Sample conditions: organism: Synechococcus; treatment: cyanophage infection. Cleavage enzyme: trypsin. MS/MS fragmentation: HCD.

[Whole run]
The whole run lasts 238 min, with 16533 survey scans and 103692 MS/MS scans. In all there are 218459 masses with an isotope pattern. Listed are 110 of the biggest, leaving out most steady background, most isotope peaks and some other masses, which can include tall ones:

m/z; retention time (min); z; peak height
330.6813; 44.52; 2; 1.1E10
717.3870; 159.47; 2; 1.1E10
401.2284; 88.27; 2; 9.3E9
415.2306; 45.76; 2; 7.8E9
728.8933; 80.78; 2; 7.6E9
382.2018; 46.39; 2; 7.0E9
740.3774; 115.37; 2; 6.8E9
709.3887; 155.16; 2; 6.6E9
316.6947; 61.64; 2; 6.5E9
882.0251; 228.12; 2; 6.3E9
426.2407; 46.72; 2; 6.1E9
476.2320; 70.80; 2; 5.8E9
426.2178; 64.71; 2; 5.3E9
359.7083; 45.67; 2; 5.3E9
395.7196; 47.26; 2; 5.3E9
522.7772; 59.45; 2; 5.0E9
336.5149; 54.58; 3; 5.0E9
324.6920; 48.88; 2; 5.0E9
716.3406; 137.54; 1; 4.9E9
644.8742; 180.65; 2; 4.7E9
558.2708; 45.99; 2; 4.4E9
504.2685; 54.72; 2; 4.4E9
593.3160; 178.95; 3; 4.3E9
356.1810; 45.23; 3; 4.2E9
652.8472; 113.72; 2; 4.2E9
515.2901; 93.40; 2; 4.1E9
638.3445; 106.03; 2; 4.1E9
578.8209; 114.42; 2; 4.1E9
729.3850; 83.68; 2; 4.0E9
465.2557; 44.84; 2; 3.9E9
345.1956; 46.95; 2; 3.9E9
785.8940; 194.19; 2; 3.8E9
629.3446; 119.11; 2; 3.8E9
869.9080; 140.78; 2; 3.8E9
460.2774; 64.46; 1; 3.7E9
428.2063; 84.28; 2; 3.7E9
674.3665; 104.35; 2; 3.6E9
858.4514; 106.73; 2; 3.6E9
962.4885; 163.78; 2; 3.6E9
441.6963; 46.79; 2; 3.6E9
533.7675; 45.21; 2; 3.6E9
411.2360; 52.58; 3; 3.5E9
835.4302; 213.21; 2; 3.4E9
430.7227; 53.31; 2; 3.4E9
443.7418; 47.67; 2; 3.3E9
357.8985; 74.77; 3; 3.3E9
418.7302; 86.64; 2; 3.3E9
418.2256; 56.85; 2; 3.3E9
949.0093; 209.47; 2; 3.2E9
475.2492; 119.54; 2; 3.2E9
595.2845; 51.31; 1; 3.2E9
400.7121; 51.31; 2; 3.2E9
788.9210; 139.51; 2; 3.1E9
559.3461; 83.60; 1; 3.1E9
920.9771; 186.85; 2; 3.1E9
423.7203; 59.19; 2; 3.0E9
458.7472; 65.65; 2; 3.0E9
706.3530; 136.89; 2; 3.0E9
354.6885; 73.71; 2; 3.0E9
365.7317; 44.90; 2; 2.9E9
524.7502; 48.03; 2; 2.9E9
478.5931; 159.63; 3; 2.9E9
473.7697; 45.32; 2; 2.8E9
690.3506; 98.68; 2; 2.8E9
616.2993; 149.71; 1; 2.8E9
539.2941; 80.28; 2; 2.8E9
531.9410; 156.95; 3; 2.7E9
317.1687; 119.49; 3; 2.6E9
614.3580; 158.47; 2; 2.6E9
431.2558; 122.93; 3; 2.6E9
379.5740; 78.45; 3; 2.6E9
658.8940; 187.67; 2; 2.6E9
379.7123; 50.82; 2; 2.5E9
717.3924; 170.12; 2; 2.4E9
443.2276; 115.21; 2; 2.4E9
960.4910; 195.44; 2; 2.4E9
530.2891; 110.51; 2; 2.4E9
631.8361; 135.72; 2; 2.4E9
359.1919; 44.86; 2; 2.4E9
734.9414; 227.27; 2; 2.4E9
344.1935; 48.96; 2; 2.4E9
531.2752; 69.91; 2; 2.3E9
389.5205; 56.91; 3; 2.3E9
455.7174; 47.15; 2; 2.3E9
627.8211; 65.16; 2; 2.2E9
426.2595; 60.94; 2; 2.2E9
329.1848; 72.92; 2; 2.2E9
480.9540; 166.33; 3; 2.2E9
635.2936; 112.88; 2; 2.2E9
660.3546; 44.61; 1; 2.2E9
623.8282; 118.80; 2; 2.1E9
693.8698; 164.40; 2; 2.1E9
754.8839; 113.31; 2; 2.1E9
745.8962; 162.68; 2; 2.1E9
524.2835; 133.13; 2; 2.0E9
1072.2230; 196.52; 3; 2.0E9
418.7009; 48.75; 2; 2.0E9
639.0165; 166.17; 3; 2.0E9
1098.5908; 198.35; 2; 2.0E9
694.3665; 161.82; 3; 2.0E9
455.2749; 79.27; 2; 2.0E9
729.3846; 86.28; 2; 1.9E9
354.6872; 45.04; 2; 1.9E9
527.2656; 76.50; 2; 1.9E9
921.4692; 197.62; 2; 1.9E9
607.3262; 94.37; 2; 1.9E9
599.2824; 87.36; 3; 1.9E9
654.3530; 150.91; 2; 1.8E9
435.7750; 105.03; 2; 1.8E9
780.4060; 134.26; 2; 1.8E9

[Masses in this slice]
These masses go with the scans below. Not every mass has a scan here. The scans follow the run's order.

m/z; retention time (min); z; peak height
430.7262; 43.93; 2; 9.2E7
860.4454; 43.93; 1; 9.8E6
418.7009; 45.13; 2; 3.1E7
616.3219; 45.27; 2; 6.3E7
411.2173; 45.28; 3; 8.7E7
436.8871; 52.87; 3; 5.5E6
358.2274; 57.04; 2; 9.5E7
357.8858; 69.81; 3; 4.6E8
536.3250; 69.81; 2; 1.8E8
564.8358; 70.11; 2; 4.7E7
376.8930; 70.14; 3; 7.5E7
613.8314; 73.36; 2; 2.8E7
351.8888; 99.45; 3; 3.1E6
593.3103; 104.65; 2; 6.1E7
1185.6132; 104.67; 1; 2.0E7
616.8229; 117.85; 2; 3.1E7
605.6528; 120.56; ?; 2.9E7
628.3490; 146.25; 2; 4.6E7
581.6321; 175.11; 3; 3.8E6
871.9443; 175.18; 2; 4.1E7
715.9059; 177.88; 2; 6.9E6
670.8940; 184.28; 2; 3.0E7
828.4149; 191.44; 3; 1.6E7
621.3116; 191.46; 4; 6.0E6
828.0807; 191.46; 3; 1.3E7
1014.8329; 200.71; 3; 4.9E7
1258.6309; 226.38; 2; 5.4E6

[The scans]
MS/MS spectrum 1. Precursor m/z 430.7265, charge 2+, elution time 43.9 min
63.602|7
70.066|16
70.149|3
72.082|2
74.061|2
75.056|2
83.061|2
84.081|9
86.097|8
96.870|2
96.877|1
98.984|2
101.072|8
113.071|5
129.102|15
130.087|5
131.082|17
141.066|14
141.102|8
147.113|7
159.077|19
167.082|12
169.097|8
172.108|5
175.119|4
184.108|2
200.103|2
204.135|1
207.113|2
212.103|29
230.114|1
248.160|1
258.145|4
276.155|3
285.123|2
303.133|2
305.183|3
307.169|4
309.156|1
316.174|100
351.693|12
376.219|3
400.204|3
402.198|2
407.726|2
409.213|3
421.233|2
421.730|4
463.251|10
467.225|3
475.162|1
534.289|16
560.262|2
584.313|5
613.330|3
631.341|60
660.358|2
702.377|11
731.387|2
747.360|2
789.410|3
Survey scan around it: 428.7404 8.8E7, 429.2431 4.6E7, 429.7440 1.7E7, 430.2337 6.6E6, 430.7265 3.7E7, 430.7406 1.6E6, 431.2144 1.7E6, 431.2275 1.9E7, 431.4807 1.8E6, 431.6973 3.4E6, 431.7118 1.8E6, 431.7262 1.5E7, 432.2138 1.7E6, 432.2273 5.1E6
Putative peptide: ASAPASAGTK
Confidence: near certain
Fragment assignments: 70.066 [immonium P] | 74.061 [immonium T] | 84.081 [immonium K-NH3] | 129.102 [y(1)-H2O] | 130.087 [y(1)-NH3] | 131.082 [a(2)] | 141.066 [b(2)-H2O] | 141.102 [internal AP-CO] | 147.113 [y(1)] | 159.077 [b(2)] | 169.097 [internal AP] | 212.103 [b(3)-H2O] | 230.114 [b(3)] | 248.160 [y(2)] | 305.183 [y(3)] | 307.169 [y(7)-H2O 2+] | 309.156 [b(4)-H2O] | 316.174 [y(7) 2+] | 351.693 [y(8) 2+] | 376.219 [y(4)] | 463.251 [y(5)] | 467.225 [b(6)-H2O] | 534.289 [y(6)] | 613.330 [y(7)-H2O] | 631.341 [y(7)] | 702.377 [y(8)] | 789.410 [y(9)]

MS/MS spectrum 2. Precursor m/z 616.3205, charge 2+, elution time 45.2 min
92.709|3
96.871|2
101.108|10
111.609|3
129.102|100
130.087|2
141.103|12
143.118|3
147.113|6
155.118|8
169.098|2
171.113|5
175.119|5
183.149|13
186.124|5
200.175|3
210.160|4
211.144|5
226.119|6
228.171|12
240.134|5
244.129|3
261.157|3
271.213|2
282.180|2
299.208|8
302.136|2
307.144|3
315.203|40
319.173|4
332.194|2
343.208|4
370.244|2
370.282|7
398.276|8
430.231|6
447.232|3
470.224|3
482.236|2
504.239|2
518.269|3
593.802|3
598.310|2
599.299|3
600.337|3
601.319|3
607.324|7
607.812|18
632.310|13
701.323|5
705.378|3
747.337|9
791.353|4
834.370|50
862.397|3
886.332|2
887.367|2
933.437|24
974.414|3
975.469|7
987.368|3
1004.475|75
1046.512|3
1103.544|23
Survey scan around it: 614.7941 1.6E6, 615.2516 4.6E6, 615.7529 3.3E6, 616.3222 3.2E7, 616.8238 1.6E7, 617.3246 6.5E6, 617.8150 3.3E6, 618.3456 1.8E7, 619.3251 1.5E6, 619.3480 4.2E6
Putative peptide: KVAVSDNAQGSR
Confidence: very likely
Fragment assignments: 101.108 [a(1)] | 143.118 [internal VA-CO] | 171.113 [internal VA] | 175.119 [y(1)] | 200.175 [a(2)] | 210.160 [b(2)-H2O] | 211.144 [b(2)-NH3] | 228.171 [b(2)] | 271.213 [a(3)] | 282.180 [b(3)-NH3] | 299.208 [b(3)] | 302.136 [internal VSD] | 319.173 [y(3)] | 370.282 [a(4)] | 398.276 [b(4)] | 447.232 [y(4)] | 518.269 [y(5)] | 600.337 [b(6)] | 607.324 [precursor-H2O 2+] | 607.812 [precursor-NH3 2+] | 632.310 [y(6)] | 747.337 [y(7)] | 834.370 [y(8)] | 933.437 [y(9)] | 1004.475 [y(10)] | 1103.544 [y(11)]

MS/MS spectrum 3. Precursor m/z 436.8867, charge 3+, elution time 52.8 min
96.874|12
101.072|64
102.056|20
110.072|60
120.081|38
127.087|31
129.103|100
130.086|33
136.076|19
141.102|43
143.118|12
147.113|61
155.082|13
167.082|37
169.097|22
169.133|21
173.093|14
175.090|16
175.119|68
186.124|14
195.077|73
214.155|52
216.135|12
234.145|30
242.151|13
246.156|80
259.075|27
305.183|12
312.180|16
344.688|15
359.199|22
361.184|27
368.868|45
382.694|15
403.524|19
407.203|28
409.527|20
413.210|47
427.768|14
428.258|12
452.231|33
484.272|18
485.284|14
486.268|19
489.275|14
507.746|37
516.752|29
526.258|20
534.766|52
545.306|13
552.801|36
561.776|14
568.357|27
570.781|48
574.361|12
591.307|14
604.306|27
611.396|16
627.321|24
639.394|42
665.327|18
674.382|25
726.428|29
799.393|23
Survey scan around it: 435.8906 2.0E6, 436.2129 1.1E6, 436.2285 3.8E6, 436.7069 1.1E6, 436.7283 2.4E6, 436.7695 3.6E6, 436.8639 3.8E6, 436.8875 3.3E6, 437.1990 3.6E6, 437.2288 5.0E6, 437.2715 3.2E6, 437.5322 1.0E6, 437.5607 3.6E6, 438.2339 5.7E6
Putative peptide: APATGFHSVEHR
Confidence: very likely
Fragment assignments: 102.056 [immonium E] | 110.072 [immonium H] | 120.081 [immonium F] | 141.102 [a(2)] | 169.097 [b(2)] | 175.119 [y(1)] | 312.180 [y(2)] | 382.694 [y(6) 2+] | 413.210 [y(11) 3+] | 526.258 [y(9)-H2O 2+] | 561.776 [y(10)-H2O 2+] | 570.781 [y(10) 2+] | 627.321 [y(5)]

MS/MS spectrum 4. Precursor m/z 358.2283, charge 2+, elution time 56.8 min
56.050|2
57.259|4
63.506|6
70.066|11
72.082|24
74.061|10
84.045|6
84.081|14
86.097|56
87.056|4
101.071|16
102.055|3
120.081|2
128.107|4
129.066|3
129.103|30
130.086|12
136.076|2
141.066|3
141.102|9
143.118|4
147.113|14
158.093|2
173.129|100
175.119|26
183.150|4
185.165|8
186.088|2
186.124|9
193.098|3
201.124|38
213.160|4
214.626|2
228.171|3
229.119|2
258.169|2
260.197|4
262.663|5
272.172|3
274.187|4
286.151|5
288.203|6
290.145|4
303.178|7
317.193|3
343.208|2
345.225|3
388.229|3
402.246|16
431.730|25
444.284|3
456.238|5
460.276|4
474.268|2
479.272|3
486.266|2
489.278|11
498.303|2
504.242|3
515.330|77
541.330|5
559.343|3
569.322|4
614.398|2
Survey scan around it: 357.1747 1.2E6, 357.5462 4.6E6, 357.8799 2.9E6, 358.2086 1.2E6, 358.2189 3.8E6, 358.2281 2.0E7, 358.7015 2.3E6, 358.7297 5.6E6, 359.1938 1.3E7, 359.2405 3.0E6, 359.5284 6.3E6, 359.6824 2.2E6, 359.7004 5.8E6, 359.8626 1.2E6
Putative peptide: SLGAIVR
Confidence: likely
Fragment assignments: 72.082 [immonium V] | 86.097 [immonium L/I] | 101.071 [internal GA-CO] | 129.066 [internal GA] | 158.093 [y(1)-NH3] | 173.129 [a(2)] | 175.119 [y(1)] | 185.165 [internal IV-CO] | 201.124 [b(2)] | 213.160 [internal IV] | 258.169 [y(5) 2+] | 274.187 [y(2)] | 498.303 [y(5)-NH3] | 515.330 [y(5)] | 541.330 [b(6)]

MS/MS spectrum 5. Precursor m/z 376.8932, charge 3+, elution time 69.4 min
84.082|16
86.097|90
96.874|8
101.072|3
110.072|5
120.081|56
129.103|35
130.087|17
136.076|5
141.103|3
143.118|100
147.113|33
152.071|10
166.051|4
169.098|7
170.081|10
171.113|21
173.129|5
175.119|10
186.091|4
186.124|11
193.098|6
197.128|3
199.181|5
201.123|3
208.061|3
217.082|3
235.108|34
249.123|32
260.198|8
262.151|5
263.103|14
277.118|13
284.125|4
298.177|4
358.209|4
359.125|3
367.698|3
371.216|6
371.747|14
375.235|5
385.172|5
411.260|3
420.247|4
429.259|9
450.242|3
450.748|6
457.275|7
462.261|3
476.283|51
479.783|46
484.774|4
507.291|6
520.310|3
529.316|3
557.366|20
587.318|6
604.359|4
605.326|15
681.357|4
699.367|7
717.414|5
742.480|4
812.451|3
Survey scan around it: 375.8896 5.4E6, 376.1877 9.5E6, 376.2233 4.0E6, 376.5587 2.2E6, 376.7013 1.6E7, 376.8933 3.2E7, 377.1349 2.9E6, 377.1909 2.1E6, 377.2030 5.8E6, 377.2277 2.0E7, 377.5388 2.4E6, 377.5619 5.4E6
Putative peptide: AVTDK[+57.0215]PSIIK
Confidence: likely
Fragment assignments: 84.082 [immonium K-NH3] | 86.097 [immonium L/I] | 129.103 [y(1)-H2O] | 130.087 [y(1)-NH3] | 143.118 [a(2)] | 147.113 [y(1)] | 171.113 [b(2)] | 173.129 [internal VT-CO] | 201.123 [internal VT] | 217.082 [internal TD] | 260.198 [y(2)] | 298.177 [internal PSI] | 371.216 [precursor-NH3 3+] | 371.747 [y(6) 2+] | 411.260 [internal PSII] | 429.259 [y(7) 2+] | 479.783 [y(8) 2+] | 520.310 [y(9)-H2O 2+] | 529.316 [y(9) 2+] | 557.366 [y(5)] | 742.480 [y(6)]

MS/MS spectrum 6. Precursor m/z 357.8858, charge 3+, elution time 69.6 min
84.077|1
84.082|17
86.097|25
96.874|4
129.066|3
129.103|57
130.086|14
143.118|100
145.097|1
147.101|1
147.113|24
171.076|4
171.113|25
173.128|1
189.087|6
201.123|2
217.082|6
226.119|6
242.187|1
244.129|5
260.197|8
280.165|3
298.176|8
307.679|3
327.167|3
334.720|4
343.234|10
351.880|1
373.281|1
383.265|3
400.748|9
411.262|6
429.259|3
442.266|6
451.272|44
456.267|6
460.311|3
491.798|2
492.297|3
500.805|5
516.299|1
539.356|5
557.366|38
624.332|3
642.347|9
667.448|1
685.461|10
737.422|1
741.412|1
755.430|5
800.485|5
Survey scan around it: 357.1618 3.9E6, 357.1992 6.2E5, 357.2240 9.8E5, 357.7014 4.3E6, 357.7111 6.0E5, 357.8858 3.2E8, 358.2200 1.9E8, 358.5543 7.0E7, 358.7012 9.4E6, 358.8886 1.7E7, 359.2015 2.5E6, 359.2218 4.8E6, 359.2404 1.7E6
Putative peptide: AVTDKPSIIK
Confidence: near certain
Fragment assignments: 84.082 [immonium K-NH3] | 86.097 [immonium L/I] | 129.103 [y(1)-H2O] | 130.086 [y(1)-NH3] | 143.118 [a(2)] | 147.113 [y(1)] | 171.113 [b(2)] | 173.128 [internal VT-CO] | 189.087 [internal TD-CO] | 201.123 [internal VT] | 217.082 [internal TD] | 242.187 [y(2)-H2O] | 244.129 [internal DK] | 260.197 [y(2)] | 280.165 [internal PSI-H2O] | 298.176 [internal PSI] | 334.720 [y(6)-NH3 2+] | 343.234 [y(6) 2+] | 351.880 [precursor-H2O 3+] | 373.281 [y(3)] | 400.748 [y(7) 2+] | 411.262 [internal PSII] | 442.266 [y(8)-H2O 2+] | 451.272 [y(8) 2+] | 460.311 [y(4)] | 491.798 [y(9)-H2O 2+] | 492.297 [y(9)-NH3 2+] | 500.805 [y(9) 2+] | 539.356 [y(5)-H2O] | 557.366 [y(5)] | 667.448 [y(6)-H2O] | 685.461 [y(6)] | 800.485 [y(7)]

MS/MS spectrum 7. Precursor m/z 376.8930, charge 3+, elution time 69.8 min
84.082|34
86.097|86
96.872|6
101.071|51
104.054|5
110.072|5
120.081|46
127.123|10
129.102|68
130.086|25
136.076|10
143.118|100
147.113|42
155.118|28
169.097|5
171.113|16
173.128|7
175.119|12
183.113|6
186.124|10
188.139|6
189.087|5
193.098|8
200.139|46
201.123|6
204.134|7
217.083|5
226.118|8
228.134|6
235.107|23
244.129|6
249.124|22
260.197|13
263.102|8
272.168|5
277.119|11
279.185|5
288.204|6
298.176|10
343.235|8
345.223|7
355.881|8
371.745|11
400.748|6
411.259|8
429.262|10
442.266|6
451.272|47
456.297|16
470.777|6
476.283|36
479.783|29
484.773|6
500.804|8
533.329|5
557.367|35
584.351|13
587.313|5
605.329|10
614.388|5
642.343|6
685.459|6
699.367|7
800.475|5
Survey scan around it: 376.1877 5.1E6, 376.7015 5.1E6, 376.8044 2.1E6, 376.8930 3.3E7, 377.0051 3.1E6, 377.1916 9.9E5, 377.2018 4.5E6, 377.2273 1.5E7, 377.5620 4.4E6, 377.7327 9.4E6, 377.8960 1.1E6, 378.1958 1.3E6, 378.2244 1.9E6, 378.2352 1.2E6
Putative peptide: no reliable match

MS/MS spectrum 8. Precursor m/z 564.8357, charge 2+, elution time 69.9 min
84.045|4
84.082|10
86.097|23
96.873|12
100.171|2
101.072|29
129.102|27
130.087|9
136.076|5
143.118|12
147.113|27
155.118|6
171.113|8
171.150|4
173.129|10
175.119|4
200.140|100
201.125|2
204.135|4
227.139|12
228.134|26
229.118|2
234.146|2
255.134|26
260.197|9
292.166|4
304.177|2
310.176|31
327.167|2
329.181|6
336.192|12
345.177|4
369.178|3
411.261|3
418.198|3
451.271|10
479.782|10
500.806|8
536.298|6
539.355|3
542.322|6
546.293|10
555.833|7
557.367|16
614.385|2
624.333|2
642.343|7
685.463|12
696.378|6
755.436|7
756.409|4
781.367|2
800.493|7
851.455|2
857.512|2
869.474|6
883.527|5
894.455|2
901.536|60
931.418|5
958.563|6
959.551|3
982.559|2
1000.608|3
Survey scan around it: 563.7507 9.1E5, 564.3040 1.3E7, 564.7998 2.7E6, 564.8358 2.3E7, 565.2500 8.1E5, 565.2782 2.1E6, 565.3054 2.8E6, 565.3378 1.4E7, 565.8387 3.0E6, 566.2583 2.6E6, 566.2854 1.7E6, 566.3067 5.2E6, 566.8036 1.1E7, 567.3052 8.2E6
Compared with scan 6, this peptide measures about 57.02 Da heavier. Shared peaks include scan 6's y(1), y(2), y(5), y(6), y(7), y(8) 2+ and y(9) 2+. Shifted by that mass: scan 6's b(2) to 228.134.
Putative peptide: [+57.0215]-AVTDKPSIIK
Confidence: likely
Fragment assignments: 84.082 [immonium K-NH3] | 86.097 [immonium L/I] | 101.072 [a(1)] | 129.102 [y(1)-H2O] | 130.087 [y(1)-NH3] | 147.113 [y(1)] | 173.129 [internal VT-CO] | 200.140 [a(2)] | 201.125 [internal VT] | 228.134 [b(2)] | 260.197 [y(2)] | 327.167 [internal TDK-H2O] | 329.181 [b(3)] | 345.177 [internal TDK] | 411.261 [internal PSII] | 451.271 [y(8) 2+] | 500.806 [y(9) 2+] | 539.355 [y(5)-H2O] | 555.833 [precursor-H2O 2+] | 557.367 [y(5)] | 685.463 [y(6)] | 800.493 [y(7)] | 851.455 [b(8)-H2O] | 869.474 [b(8)] | 883.527 [y(8)-H2O] | 901.536 [y(8)] | 982.559 [b(9)] | 1000.608 [y(9)]

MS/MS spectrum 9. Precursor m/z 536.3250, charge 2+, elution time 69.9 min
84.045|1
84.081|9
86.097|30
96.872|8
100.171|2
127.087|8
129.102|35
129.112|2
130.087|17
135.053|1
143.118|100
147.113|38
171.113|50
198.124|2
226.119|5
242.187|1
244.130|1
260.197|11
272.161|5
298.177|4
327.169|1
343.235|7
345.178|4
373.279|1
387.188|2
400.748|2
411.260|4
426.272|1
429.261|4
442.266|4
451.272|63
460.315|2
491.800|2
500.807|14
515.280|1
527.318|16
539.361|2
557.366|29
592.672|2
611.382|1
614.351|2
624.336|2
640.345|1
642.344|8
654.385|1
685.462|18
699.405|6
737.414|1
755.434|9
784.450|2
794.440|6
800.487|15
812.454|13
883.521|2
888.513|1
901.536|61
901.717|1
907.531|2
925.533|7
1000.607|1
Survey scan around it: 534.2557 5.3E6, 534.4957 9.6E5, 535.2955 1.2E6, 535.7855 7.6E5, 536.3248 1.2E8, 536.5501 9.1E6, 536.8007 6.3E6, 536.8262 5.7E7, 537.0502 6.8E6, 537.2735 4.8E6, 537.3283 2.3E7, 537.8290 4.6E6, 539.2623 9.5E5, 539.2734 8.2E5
The same neutral mass as scan 6, at another charge and at about the same time. Recurring here: that scan's y(4), y(5), y(6), y(6) 2+, y(7), y(7) 2+, y(8) 2+ and y(9) 2+.
Putative peptide: AVTDKPSIIK
Confidence: near certain
Fragment assignments: 84.081 [immonium K-NH3] | 86.097 [immonium L/I] | 129.102 [y(1)-H2O] | 130.087 [y(1)-NH3] | 143.118 [a(2)] | 147.113 [y(1)] | 171.113 [b(2)] | 242.187 [y(2)-H2O] | 244.130 [internal DK] | 260.197 [y(2)] | 272.161 [b(3)] | 298.177 [internal PSI] | 327.169 [internal TDK-H2O] | 343.235 [y(6) 2+] | 345.178 [internal TDK] | 373.279 [y(3)] | 387.188 [b(4)] | 400.748 [y(7) 2+] | 411.260 [internal PSII] | 426.272 [internal KPSI] | 442.266 [y(8)-H2O 2+] | 451.272 [y(8) 2+] | 460.315 [y(4)] | 491.800 [y(9)-H2O 2+] | 500.807 [y(9) 2+] | 515.280 [b(5)] | 527.318 [precursor-H2O 2+] | 539.361 [y(5)-H2O] | 557.366 [y(5)] | 685.462 [y(6)] | 794.440 [b(8)-H2O] | 800.487 [y(7)] | 812.454 [b(8)] | 883.521 [y(8)-H2O] | 901.536 [y(8)] | 907.531 [b(9)-H2O] | 925.533 [b(9)] | 1000.607 [y(9)]

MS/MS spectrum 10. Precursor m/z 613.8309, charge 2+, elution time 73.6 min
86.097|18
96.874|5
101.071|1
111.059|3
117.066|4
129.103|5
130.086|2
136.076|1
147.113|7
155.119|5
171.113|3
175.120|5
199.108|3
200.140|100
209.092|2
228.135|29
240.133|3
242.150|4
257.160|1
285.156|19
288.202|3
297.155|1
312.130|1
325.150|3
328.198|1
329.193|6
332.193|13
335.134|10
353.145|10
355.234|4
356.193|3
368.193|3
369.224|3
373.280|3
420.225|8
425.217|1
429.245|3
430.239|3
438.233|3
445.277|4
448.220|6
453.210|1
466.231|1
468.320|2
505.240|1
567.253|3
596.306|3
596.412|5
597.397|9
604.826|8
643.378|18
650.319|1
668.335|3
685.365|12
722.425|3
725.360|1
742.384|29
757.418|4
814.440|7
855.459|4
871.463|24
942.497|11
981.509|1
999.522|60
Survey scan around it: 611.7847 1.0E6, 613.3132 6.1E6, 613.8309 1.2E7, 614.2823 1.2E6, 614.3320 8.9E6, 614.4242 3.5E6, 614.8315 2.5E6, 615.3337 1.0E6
Putative peptide: [+57.0215]-GLGAGGNPTIGQK
Confidence: toss-up
Fragment assignments: 86.097 [immonium L/I] | 101.071 [immonium Q] | 129.103 [y(1)-H2O] | 130.086 [y(1)-NH3] | 147.113 [y(1)] | 171.113 [internal LG] | 199.108 [internal PT] | 200.140 [a(2)] | 228.135 [b(2)] | 242.150 [internal LGA] | 257.160 [a(3)] | 285.156 [b(3)] | 328.198 [a(4)] | 332.193 [y(3)] | 356.193 [b(4)] | 445.277 [y(4)] | 567.253 [b(7)-NH3] | 604.826 [precursor-H2O 2+] | 643.378 [y(6)] | 757.418 [y(7)] | 814.440 [y(8)] | 871.463 [y(9)] | 942.497 [y(10)] | 981.509 [y(11)-H2O] | 999.522 [y(11)]

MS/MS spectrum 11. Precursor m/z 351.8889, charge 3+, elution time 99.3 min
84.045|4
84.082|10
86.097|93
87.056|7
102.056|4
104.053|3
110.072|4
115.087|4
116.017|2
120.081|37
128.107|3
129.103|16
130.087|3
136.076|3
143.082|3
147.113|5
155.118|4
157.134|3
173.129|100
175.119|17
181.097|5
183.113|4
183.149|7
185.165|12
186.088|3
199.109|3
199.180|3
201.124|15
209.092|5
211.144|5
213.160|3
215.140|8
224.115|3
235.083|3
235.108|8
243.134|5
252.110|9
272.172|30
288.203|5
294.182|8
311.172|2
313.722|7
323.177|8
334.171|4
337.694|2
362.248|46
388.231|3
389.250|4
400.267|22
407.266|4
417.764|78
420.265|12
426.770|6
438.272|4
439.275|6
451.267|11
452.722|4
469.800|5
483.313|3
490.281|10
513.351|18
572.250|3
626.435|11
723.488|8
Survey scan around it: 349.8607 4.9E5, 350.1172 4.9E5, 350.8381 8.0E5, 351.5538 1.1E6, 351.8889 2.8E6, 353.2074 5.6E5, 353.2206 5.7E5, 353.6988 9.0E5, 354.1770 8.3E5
Putative peptide: SLEPLLKPR picked at isotope +1
Confidence: near certain
Fragment assignments: 84.045 [immonium E-H2O] | 84.082 [immonium K-NH3] | 86.097 [immonium L/I] | 102.056 [immonium E] | 173.129 [a(2)] | 175.119 [y(1)] | 183.113 [b(2)-H2O] | 183.149 [internal PL-CO] | 201.124 [b(2)] | 211.144 [internal PL] | 215.140 [internal LE-CO] | 243.134 [internal LE] | 272.172 [y(2)] | 313.722 [y(5) 2+] | 362.248 [y(6) 2+] | 400.267 [y(3)] | 417.764 [y(7)-H2O 2+] | 426.770 [y(7) 2+] | 483.313 [y(8) 2+] | 513.351 [y(4)] | 626.435 [y(5)] | 723.488 [y(6)]

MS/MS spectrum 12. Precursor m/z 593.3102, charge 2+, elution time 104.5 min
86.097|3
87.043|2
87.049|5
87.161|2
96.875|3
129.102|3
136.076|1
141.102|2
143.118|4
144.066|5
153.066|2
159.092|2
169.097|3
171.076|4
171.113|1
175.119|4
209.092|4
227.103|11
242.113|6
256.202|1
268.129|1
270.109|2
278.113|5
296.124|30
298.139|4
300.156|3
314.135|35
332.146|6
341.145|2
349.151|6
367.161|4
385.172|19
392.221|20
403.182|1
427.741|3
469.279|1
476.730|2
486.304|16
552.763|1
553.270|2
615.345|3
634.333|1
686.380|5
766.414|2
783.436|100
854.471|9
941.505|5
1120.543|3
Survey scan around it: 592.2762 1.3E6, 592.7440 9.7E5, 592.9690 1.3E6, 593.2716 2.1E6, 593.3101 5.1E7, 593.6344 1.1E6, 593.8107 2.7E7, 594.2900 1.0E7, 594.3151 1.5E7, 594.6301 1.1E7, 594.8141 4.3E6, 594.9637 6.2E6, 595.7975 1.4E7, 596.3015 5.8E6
Putative peptide: [+42.0106]-TTSAPAEPTLR
Confidence: near certain
Fragment assignments: 86.097 [immonium L/I] | 141.102 [internal AP-CO] | 144.066 [b(1)] | 169.097 [internal AP] | 175.119 [y(1)] | 227.103 [b(2)-H2O] | 298.139 [internal PAE] | 314.135 [b(3)-H2O] | 332.146 [b(3)] | 385.172 [b(4)-H2O] | 392.221 [y(7) 2+] | 403.182 [b(4)] | 427.741 [y(8) 2+] | 469.279 [y(4)-NH3] | 486.304 [y(4)] | 615.345 [y(5)] | 686.380 [y(6)] | 766.414 [y(7)-NH3] | 783.436 [y(7)] | 854.471 [y(8)] | 941.505 [y(9)]

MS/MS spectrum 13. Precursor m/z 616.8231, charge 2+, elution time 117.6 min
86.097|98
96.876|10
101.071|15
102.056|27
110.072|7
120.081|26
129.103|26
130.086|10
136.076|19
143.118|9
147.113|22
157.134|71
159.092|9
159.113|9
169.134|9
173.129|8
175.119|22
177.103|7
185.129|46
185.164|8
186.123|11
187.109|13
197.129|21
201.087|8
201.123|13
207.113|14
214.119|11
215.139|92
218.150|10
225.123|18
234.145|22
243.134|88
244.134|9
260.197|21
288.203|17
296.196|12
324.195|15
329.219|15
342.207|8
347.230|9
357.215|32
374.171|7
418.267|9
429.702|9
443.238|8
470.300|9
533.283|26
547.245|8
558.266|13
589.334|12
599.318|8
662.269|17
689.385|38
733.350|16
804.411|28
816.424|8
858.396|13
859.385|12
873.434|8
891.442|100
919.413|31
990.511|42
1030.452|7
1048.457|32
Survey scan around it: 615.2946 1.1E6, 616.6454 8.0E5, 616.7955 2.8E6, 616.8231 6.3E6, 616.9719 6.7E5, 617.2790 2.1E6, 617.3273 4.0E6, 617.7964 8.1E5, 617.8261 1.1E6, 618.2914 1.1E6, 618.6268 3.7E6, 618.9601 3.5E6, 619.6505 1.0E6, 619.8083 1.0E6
Putative peptide: ELVSN[+0.9840]GVDAISK
Confidence: near certain
Fragment assignments: 86.097 [immonium L/I] | 102.056 [a(1)] | 129.103 [y(1)-H2O] | 130.086 [y(1)-NH3] | 147.113 [y(1)] | 157.134 [internal AI-CO] | 159.113 [internal VS-CO] | 173.129 [internal IS-CO] | 185.129 [internal AI] | 187.109 [internal VS] | 201.123 [internal IS] | 215.139 [a(2)] | 225.123 [b(2)-H2O] | 234.145 [y(2)] | 243.134 [b(2)] | 324.195 [b(3)-H2O] | 329.219 [y(3)-H2O] | 342.207 [b(3)] | 347.230 [y(3)] | 418.267 [y(4)] | 689.385 [y(7)] | 804.411 [y(8)] | 873.434 [y(9)-H2O] | 891.442 [y(9)] | 990.511 [y(10)]

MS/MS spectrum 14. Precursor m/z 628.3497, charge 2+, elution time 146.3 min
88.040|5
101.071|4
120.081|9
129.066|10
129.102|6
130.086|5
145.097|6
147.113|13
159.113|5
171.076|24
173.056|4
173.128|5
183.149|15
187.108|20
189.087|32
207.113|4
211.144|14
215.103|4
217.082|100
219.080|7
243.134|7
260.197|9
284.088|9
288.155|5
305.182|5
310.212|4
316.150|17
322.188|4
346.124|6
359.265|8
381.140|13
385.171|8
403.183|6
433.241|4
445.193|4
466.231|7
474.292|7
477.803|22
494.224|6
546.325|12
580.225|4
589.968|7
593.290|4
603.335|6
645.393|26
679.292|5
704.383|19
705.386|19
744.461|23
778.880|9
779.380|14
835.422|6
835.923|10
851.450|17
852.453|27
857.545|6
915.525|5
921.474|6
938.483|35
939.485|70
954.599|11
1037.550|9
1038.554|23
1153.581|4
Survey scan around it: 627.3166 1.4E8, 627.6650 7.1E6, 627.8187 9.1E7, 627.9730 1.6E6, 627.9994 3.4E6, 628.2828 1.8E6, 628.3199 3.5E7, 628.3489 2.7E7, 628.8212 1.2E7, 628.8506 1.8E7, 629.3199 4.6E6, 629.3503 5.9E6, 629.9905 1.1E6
Putative peptide: EGDPLVVLQSAK
Confidence: near certain
Fragment assignments: 88.040 [immonium D] | 101.071 [immonium Q] | 129.102 [y(1)-H2O] | 130.086 [y(1)-NH3] | 147.113 [y(1)] | 284.088 [b(3)-H2O] | 288.155 [y(3)-NH3] | 305.182 [y(3)] | 310.212 [internal PLV] | 381.140 [b(4)-H2O] | 433.241 [y(4)] | 477.803 [y(9) 2+] | 494.224 [b(5)-H2O] | 546.325 [y(5)] | 593.290 [b(6)-H2O] | 645.393 [y(6)] | 744.461 [y(7)] | 857.545 [y(8)] | 954.599 [y(9)] | 1038.554 [b(10)]
Another precursor seems to contribute: TDVSFTEDVLK/2 at m/z 627.32, with 217.082 [b(2)] | 260.197 [y(2)] | 316.150 [b(3)] | 359.265 [y(3)] | 403.183 [b(4)] | 474.292 [y(4)] | 603.335 [y(5)] | 704.383 [y(6)] | 851.450 [y(7)] | 938.483 [y(8)] | 1037.550 [y(9)]

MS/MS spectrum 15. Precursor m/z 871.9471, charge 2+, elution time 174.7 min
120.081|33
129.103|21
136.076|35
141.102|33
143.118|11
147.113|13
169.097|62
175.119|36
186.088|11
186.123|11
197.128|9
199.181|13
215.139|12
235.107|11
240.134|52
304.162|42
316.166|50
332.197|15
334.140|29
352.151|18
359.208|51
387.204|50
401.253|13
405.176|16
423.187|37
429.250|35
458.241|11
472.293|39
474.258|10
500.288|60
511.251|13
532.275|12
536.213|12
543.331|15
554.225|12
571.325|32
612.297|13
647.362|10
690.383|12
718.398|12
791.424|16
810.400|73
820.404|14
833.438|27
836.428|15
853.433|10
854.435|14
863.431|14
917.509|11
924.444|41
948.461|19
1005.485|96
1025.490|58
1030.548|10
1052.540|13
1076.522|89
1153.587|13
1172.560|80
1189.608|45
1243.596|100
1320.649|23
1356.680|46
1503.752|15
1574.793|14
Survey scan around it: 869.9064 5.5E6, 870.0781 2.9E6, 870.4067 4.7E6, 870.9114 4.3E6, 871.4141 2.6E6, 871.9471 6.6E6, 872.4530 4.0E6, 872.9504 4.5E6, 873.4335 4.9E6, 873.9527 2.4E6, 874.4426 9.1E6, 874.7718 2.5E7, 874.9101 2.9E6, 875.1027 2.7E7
Putative peptide: APAFLAFTNPTTNSYK
Confidence: near certain
Fragment assignments: 120.081 [immonium F] | 129.103 [y(1)-H2O] | 136.076 [immonium Y] | 141.102 [a(2)] | 147.113 [y(1)] | 169.097 [b(2)] | 240.134 [b(3)] | 316.166 [internal PAF] | 332.197 [internal AFL] | 359.208 [a(4)] | 387.204 [b(4)] | 429.250 [internal PAFL] | 472.293 [a(5)] | 500.288 [b(5)] | 511.251 [y(4)] | 543.331 [a(6)] | 571.325 [b(6)] | 612.297 [y(5)] | 718.398 [b(7)] | 810.400 [y(7)] | 836.428 [y(15) 2+] | 863.431 [precursor-NH3 2+] | 924.444 [y(8)] | 1025.490 [y(9)] | 1172.560 [y(10)] | 1243.596 [y(11)] | 1356.680 [y(12)] | 1503.752 [y(13)] | 1574.793 [y(14)]

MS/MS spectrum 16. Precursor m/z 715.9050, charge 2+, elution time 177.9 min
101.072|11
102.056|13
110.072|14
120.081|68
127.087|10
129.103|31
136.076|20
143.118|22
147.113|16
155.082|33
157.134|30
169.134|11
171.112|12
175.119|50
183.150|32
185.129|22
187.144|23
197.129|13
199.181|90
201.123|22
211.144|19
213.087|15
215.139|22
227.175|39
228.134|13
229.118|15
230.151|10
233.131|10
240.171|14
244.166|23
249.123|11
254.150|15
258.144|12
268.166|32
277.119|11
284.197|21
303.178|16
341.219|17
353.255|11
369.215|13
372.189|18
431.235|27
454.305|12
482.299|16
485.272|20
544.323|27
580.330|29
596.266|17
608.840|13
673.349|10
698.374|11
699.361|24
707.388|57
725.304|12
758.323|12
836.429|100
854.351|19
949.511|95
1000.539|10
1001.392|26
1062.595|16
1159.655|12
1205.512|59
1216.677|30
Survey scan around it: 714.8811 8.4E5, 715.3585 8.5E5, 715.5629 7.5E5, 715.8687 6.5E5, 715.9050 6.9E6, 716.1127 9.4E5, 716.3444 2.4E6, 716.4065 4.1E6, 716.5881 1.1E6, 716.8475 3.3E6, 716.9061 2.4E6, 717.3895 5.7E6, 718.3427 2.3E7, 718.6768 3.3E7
Putative peptide: LTGPILEYIQQR
Confidence: near certain
Fragment assignments: 101.072 [immonium Q] | 102.056 [immonium E] | 136.076 [immonium Y] | 175.119 [y(1)] | 187.144 [a(2)] | 197.129 [b(2)-H2O] | 215.139 [b(2)] | 244.166 [a(3)] | 254.150 [b(3)-H2O] | 268.166 [internal GPI] | 303.178 [y(2)] | 341.219 [a(4)] | 369.215 [b(4)] | 431.235 [y(3)] | 454.305 [a(5)] | 482.299 [b(5)] | 544.323 [y(4)] | 580.330 [y(9) 2+] | 608.840 [y(10) 2+] | 707.388 [y(5)] | 836.429 [y(6)] | 949.511 [y(7)] | 1062.595 [y(8)] | 1159.655 [y(9)] | 1216.677 [y(10)]

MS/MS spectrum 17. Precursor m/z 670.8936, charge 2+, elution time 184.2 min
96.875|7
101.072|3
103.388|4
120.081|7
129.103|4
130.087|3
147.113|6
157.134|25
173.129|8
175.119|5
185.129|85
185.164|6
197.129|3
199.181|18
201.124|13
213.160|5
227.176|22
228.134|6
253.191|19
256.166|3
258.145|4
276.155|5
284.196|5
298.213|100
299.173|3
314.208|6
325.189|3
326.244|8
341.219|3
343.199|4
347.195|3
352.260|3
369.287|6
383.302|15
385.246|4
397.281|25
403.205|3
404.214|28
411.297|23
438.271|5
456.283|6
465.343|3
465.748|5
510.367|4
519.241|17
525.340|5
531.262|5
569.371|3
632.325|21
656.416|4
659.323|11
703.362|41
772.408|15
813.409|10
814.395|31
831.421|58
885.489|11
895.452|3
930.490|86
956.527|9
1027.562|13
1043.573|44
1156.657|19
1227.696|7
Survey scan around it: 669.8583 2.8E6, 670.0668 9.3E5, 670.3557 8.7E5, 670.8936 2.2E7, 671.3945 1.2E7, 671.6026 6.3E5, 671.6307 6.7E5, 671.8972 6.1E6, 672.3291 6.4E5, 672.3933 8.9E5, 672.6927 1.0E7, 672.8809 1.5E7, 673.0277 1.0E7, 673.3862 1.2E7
Putative peptide: IALLVQALDGAEK
Confidence: near certain
Fragment assignments: 101.072 [immonium Q] | 129.103 [y(1)-H2O] | 130.087 [y(1)-NH3] | 147.113 [y(1)] | 157.134 [a(2)] | 185.129 [b(2)] | 185.164 [internal LV-CO] | 199.181 [internal LL-CO] | 213.160 [internal LV] | 227.176 [internal LL] | 228.134 [internal VQ] | 258.145 [y(2)-H2O] | 276.155 [y(2)] | 298.213 [b(3)] | 299.173 [internal VQA] | 326.244 [internal LLV] | 341.219 [internal LVQ] | 347.195 [y(3)] | 383.302 [a(4)] | 397.281 [internal ALLV] | 404.214 [y(4)] | 411.297 [b(4)] | 465.748 [y(9) 2+] | 510.367 [b(5)] | 519.241 [y(5)] | 632.325 [y(6)] | 703.362 [y(7)] | 813.409 [y(8)-H2O] | 814.395 [y(8)-NH3] | 831.421 [y(8)] | 930.490 [y(9)] | 1043.573 [y(10)] | 1156.657 [y(11)] | 1227.696 [y(12)]

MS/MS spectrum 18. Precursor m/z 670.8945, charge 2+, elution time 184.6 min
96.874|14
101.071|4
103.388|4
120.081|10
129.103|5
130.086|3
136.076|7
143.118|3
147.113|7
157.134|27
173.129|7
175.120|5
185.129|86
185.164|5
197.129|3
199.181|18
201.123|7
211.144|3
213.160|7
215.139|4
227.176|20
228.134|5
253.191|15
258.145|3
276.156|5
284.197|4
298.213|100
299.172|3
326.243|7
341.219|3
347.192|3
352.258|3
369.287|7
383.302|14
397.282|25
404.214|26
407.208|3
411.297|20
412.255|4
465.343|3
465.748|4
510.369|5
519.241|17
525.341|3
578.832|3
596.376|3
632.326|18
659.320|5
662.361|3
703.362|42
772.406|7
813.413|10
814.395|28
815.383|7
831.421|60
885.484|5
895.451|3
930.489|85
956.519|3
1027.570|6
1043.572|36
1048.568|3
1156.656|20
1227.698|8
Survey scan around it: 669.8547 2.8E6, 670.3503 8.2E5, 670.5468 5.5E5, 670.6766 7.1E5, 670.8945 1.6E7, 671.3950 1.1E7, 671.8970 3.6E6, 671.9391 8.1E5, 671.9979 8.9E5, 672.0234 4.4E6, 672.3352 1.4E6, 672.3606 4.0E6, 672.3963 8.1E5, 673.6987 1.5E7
Same precursor as scan 17 and at about the same time. The peaks in common include scan 17's y(6), y(7), y(8), y(9), y(9) 2+, y(10), y(11) and y(12).
Putative peptide: IALLVQALDGAEK
Confidence: near certain
Fragment assignments: 101.071 [immonium Q] | 129.103 [y(1)-H2O] | 130.086 [y(1)-NH3] | 147.113 [y(1)] | 157.134 [a(2)] | 185.129 [b(2)] | 185.164 [internal LV-CO] | 199.181 [internal LL-CO] | 213.160 [internal LV] | 227.176 [internal LL] | 228.134 [internal VQ] | 258.145 [y(2)-H2O] | 276.156 [y(2)] | 298.213 [b(3)] | 299.172 [internal VQA] | 326.243 [internal LLV] | 341.219 [internal LVQ] | 347.192 [y(3)] | 383.302 [a(4)] | 397.282 [internal ALLV] | 404.214 [y(4)] | 407.208 [y(8)-H2O 2+] | 411.297 [b(4)] | 412.255 [internal LVQA] | 465.748 [y(9) 2+] | 510.369 [b(5)] | 519.241 [y(5)] | 578.832 [y(11) 2+] | 632.326 [y(6)] | 703.362 [y(7)] | 813.413 [y(8)-H2O] | 814.395 [y(8)-NH3] | 831.421 [y(8)] | 930.489 [y(9)] | 1043.572 [y(10)] | 1156.656 [y(11)] | 1227.698 [y(12)]

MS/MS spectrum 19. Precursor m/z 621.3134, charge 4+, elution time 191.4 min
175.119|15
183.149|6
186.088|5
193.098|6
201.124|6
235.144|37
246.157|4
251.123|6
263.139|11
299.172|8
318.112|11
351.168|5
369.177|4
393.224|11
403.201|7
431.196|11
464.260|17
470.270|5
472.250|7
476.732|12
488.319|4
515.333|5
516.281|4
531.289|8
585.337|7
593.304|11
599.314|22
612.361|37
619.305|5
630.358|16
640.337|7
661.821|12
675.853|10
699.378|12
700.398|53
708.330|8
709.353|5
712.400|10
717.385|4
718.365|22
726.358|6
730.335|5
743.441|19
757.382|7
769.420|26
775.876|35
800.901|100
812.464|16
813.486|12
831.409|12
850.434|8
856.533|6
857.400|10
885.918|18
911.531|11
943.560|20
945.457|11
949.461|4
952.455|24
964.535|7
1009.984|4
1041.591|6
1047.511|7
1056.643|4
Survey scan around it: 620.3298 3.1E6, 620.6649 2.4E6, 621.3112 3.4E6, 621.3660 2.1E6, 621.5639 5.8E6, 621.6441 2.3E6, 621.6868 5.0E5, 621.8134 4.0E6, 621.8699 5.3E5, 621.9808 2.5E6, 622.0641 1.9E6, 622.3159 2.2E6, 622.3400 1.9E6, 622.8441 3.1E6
Putative peptide: ARLEELGYDLTREDLDEAFAR
Confidence: near certain
Fragment assignments: 175.119 [y(1)] | 246.157 [y(2)] | 393.224 [y(3)] | 464.260 [y(4)] | 470.270 [b(4)] | 593.304 [y(5)] | 599.314 [b(5)] | 661.821 [y(11) 2+] | 708.330 [y(6)] | 709.353 [y(12)-H2O 2+] | 712.400 [b(6)] | 718.365 [y(12) 2+] | 769.420 [b(7)] | 775.876 [y(13) 2+] | 831.409 [b(14) 2+] | 857.400 [y(14) 2+] | 885.918 [y(15) 2+] | 945.457 [b(16) 2+] | 1009.984 [b(17) 2+] | 1047.511 [b(9)]

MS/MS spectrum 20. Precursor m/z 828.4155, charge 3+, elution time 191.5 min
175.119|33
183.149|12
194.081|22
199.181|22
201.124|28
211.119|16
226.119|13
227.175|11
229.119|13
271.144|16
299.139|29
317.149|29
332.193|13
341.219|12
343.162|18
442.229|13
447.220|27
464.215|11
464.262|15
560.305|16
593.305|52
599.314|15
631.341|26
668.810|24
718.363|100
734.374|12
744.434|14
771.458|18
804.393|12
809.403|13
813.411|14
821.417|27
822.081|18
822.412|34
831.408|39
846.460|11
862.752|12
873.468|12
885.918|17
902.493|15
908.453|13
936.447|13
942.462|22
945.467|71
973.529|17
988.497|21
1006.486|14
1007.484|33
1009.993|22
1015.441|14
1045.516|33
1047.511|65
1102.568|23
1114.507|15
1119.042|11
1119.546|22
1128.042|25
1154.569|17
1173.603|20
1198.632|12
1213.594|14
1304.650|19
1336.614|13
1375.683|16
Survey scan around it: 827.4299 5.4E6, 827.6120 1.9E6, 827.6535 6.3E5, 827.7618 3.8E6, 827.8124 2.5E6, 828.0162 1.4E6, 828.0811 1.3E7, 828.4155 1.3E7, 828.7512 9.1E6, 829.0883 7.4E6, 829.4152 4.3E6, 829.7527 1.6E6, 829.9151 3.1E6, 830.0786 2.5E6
Putative peptide: ARLEELGYDLTREDLDEAFAR picked at isotope +1
Confidence: near certain
Fragment assignments: 175.119 [y(1)] | 201.124 [internal DL-CO] | 211.119 [b(2)-NH3] | 229.119 [internal DL] | 464.262 [y(4)] | 593.305 [y(5)] | 599.314 [b(5)] | 718.363 [y(12) 2+] | 804.393 [y(7)-NH3] | 821.417 [y(7)] | 822.081 [precursor-H2O 3+] | 822.412 [precursor-NH3 3+] | 831.408 [b(14) 2+] | 885.918 [y(15) 2+] | 936.447 [y(8)] | 942.462 [y(16) 2+] | 945.467 [b(16) 2+] | 1009.993 [b(17) 2+] | 1045.516 [b(18) 2+] | 1047.511 [b(9)] | 1119.042 [b(19) 2+] | 1119.546 [b(19) 2+ M+1] | 1128.042 [y(19) 2+] | 1154.569 [b(20) 2+]

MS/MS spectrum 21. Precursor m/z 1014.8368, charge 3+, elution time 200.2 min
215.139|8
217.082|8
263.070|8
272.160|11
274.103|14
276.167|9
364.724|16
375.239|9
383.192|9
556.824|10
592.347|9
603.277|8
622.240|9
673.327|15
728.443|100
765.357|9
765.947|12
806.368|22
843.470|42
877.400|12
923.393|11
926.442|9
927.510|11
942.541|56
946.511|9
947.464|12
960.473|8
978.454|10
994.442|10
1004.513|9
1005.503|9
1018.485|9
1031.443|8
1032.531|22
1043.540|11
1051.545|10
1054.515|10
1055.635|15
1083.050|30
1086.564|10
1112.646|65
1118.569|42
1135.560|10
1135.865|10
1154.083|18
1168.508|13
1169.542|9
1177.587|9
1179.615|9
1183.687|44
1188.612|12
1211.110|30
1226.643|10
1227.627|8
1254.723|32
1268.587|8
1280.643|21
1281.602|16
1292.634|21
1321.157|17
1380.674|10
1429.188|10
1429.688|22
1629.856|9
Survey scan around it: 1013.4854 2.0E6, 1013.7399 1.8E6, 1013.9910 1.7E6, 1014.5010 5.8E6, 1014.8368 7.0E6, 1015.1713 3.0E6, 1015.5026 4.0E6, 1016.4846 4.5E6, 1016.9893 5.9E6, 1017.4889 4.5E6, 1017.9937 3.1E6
Putative peptide: no confident match

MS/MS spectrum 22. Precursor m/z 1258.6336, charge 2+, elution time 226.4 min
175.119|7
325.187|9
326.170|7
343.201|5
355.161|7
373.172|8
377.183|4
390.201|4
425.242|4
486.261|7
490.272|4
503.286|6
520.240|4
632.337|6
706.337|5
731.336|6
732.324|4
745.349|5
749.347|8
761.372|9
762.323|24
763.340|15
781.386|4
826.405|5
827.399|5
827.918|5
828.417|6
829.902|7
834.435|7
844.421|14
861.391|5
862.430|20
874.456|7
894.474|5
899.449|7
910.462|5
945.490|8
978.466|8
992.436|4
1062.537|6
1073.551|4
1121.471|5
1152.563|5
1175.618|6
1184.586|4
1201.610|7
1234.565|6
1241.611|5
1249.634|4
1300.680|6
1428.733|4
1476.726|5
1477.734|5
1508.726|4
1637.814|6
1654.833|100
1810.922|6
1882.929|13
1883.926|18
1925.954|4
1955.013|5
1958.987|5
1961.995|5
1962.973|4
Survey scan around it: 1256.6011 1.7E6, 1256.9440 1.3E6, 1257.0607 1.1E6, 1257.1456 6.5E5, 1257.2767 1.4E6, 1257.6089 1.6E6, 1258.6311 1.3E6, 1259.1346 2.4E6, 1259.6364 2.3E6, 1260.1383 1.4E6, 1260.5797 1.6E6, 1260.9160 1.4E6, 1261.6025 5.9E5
Putative peptide: ITQFTDGVPEQVQQALEELQDK
Confidence: near certain
Fragment assignments: 325.187 [b(3)-H2O] | 326.170 [b(3)-NH3] | 343.201 [b(3)] | 355.161 [internal PEQ] | 373.172 [y(3)-NH3] | 377.183 [internal TQF] | 390.201 [y(3)] | 486.261 [y(4)-NH3] | 490.272 [b(4)] | 503.286 [y(4)] | 632.337 [y(5)] | 706.337 [b(6)] | 745.349 [b(7)-H2O] | 761.372 [y(6)] | 827.918 [y(14) 2+] | 828.417 [y(14) 2+ M+1] | 834.435 [a(8)] | 844.421 [b(8)-H2O] | 862.430 [b(8)] | 874.456 [y(7)] | 945.490 [y(8)] | 1073.551 [y(9)] | 1184.586 [y(10)-NH3] | 1201.610 [y(10)] | 1249.634 [precursor-H2O 2+] | 1300.680 [y(11)] | 1428.733 [y(12)] | 1637.814 [y(14)-NH3] | 1654.833 [y(14)] | 1810.922 [y(16)] | 1925.954 [y(17)]

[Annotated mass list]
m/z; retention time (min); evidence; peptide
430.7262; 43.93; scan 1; ASAPASAGTK
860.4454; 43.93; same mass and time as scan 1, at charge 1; ASAPASAGTK
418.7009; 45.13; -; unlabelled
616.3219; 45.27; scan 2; KVAVSDNAQGSR
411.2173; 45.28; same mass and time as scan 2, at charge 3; KVAVSDNAQGSR
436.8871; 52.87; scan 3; APATGFHSVEHR
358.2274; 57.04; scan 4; SLGAIVR (uncertain)
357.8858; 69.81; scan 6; AVTDKPSIIK
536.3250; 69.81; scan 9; AVTDKPSIIK
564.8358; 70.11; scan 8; [+57.0215]-AVTDKPSIIK (uncertain)
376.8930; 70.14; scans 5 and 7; AVTDK[+57.0215]PSIIK (uncertain)
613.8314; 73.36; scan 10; [+57.0215]-GLGAGGNPTIGQK (only a guess)
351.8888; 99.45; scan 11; SLEPLLKPR picked at isotope +1
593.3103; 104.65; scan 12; [+42.0106]-TTSAPAEPTLR
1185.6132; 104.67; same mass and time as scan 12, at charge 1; [+42.0106]-TTSAPAEPTLR
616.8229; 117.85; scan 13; ELVSN[+0.9840]GVDAISK
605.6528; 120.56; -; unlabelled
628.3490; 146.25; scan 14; EGDPLVVLQSAK
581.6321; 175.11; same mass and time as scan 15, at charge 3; APAFLAFTNPTTNSYK
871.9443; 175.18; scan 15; APAFLAFTNPTTNSYK
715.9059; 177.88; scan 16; LTGPILEYIQQR
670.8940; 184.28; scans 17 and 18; IALLVQALDGAEK
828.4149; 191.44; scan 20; ARLEELGYDLTREDLDEAFAR picked at isotope +1
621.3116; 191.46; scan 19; ARLEELGYDLTREDLDEAFAR
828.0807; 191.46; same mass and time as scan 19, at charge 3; ARLEELGYDLTREDLDEAFAR
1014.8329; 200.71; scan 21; unlabelled
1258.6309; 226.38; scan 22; ITQFTDGVPEQVQQALEELQDK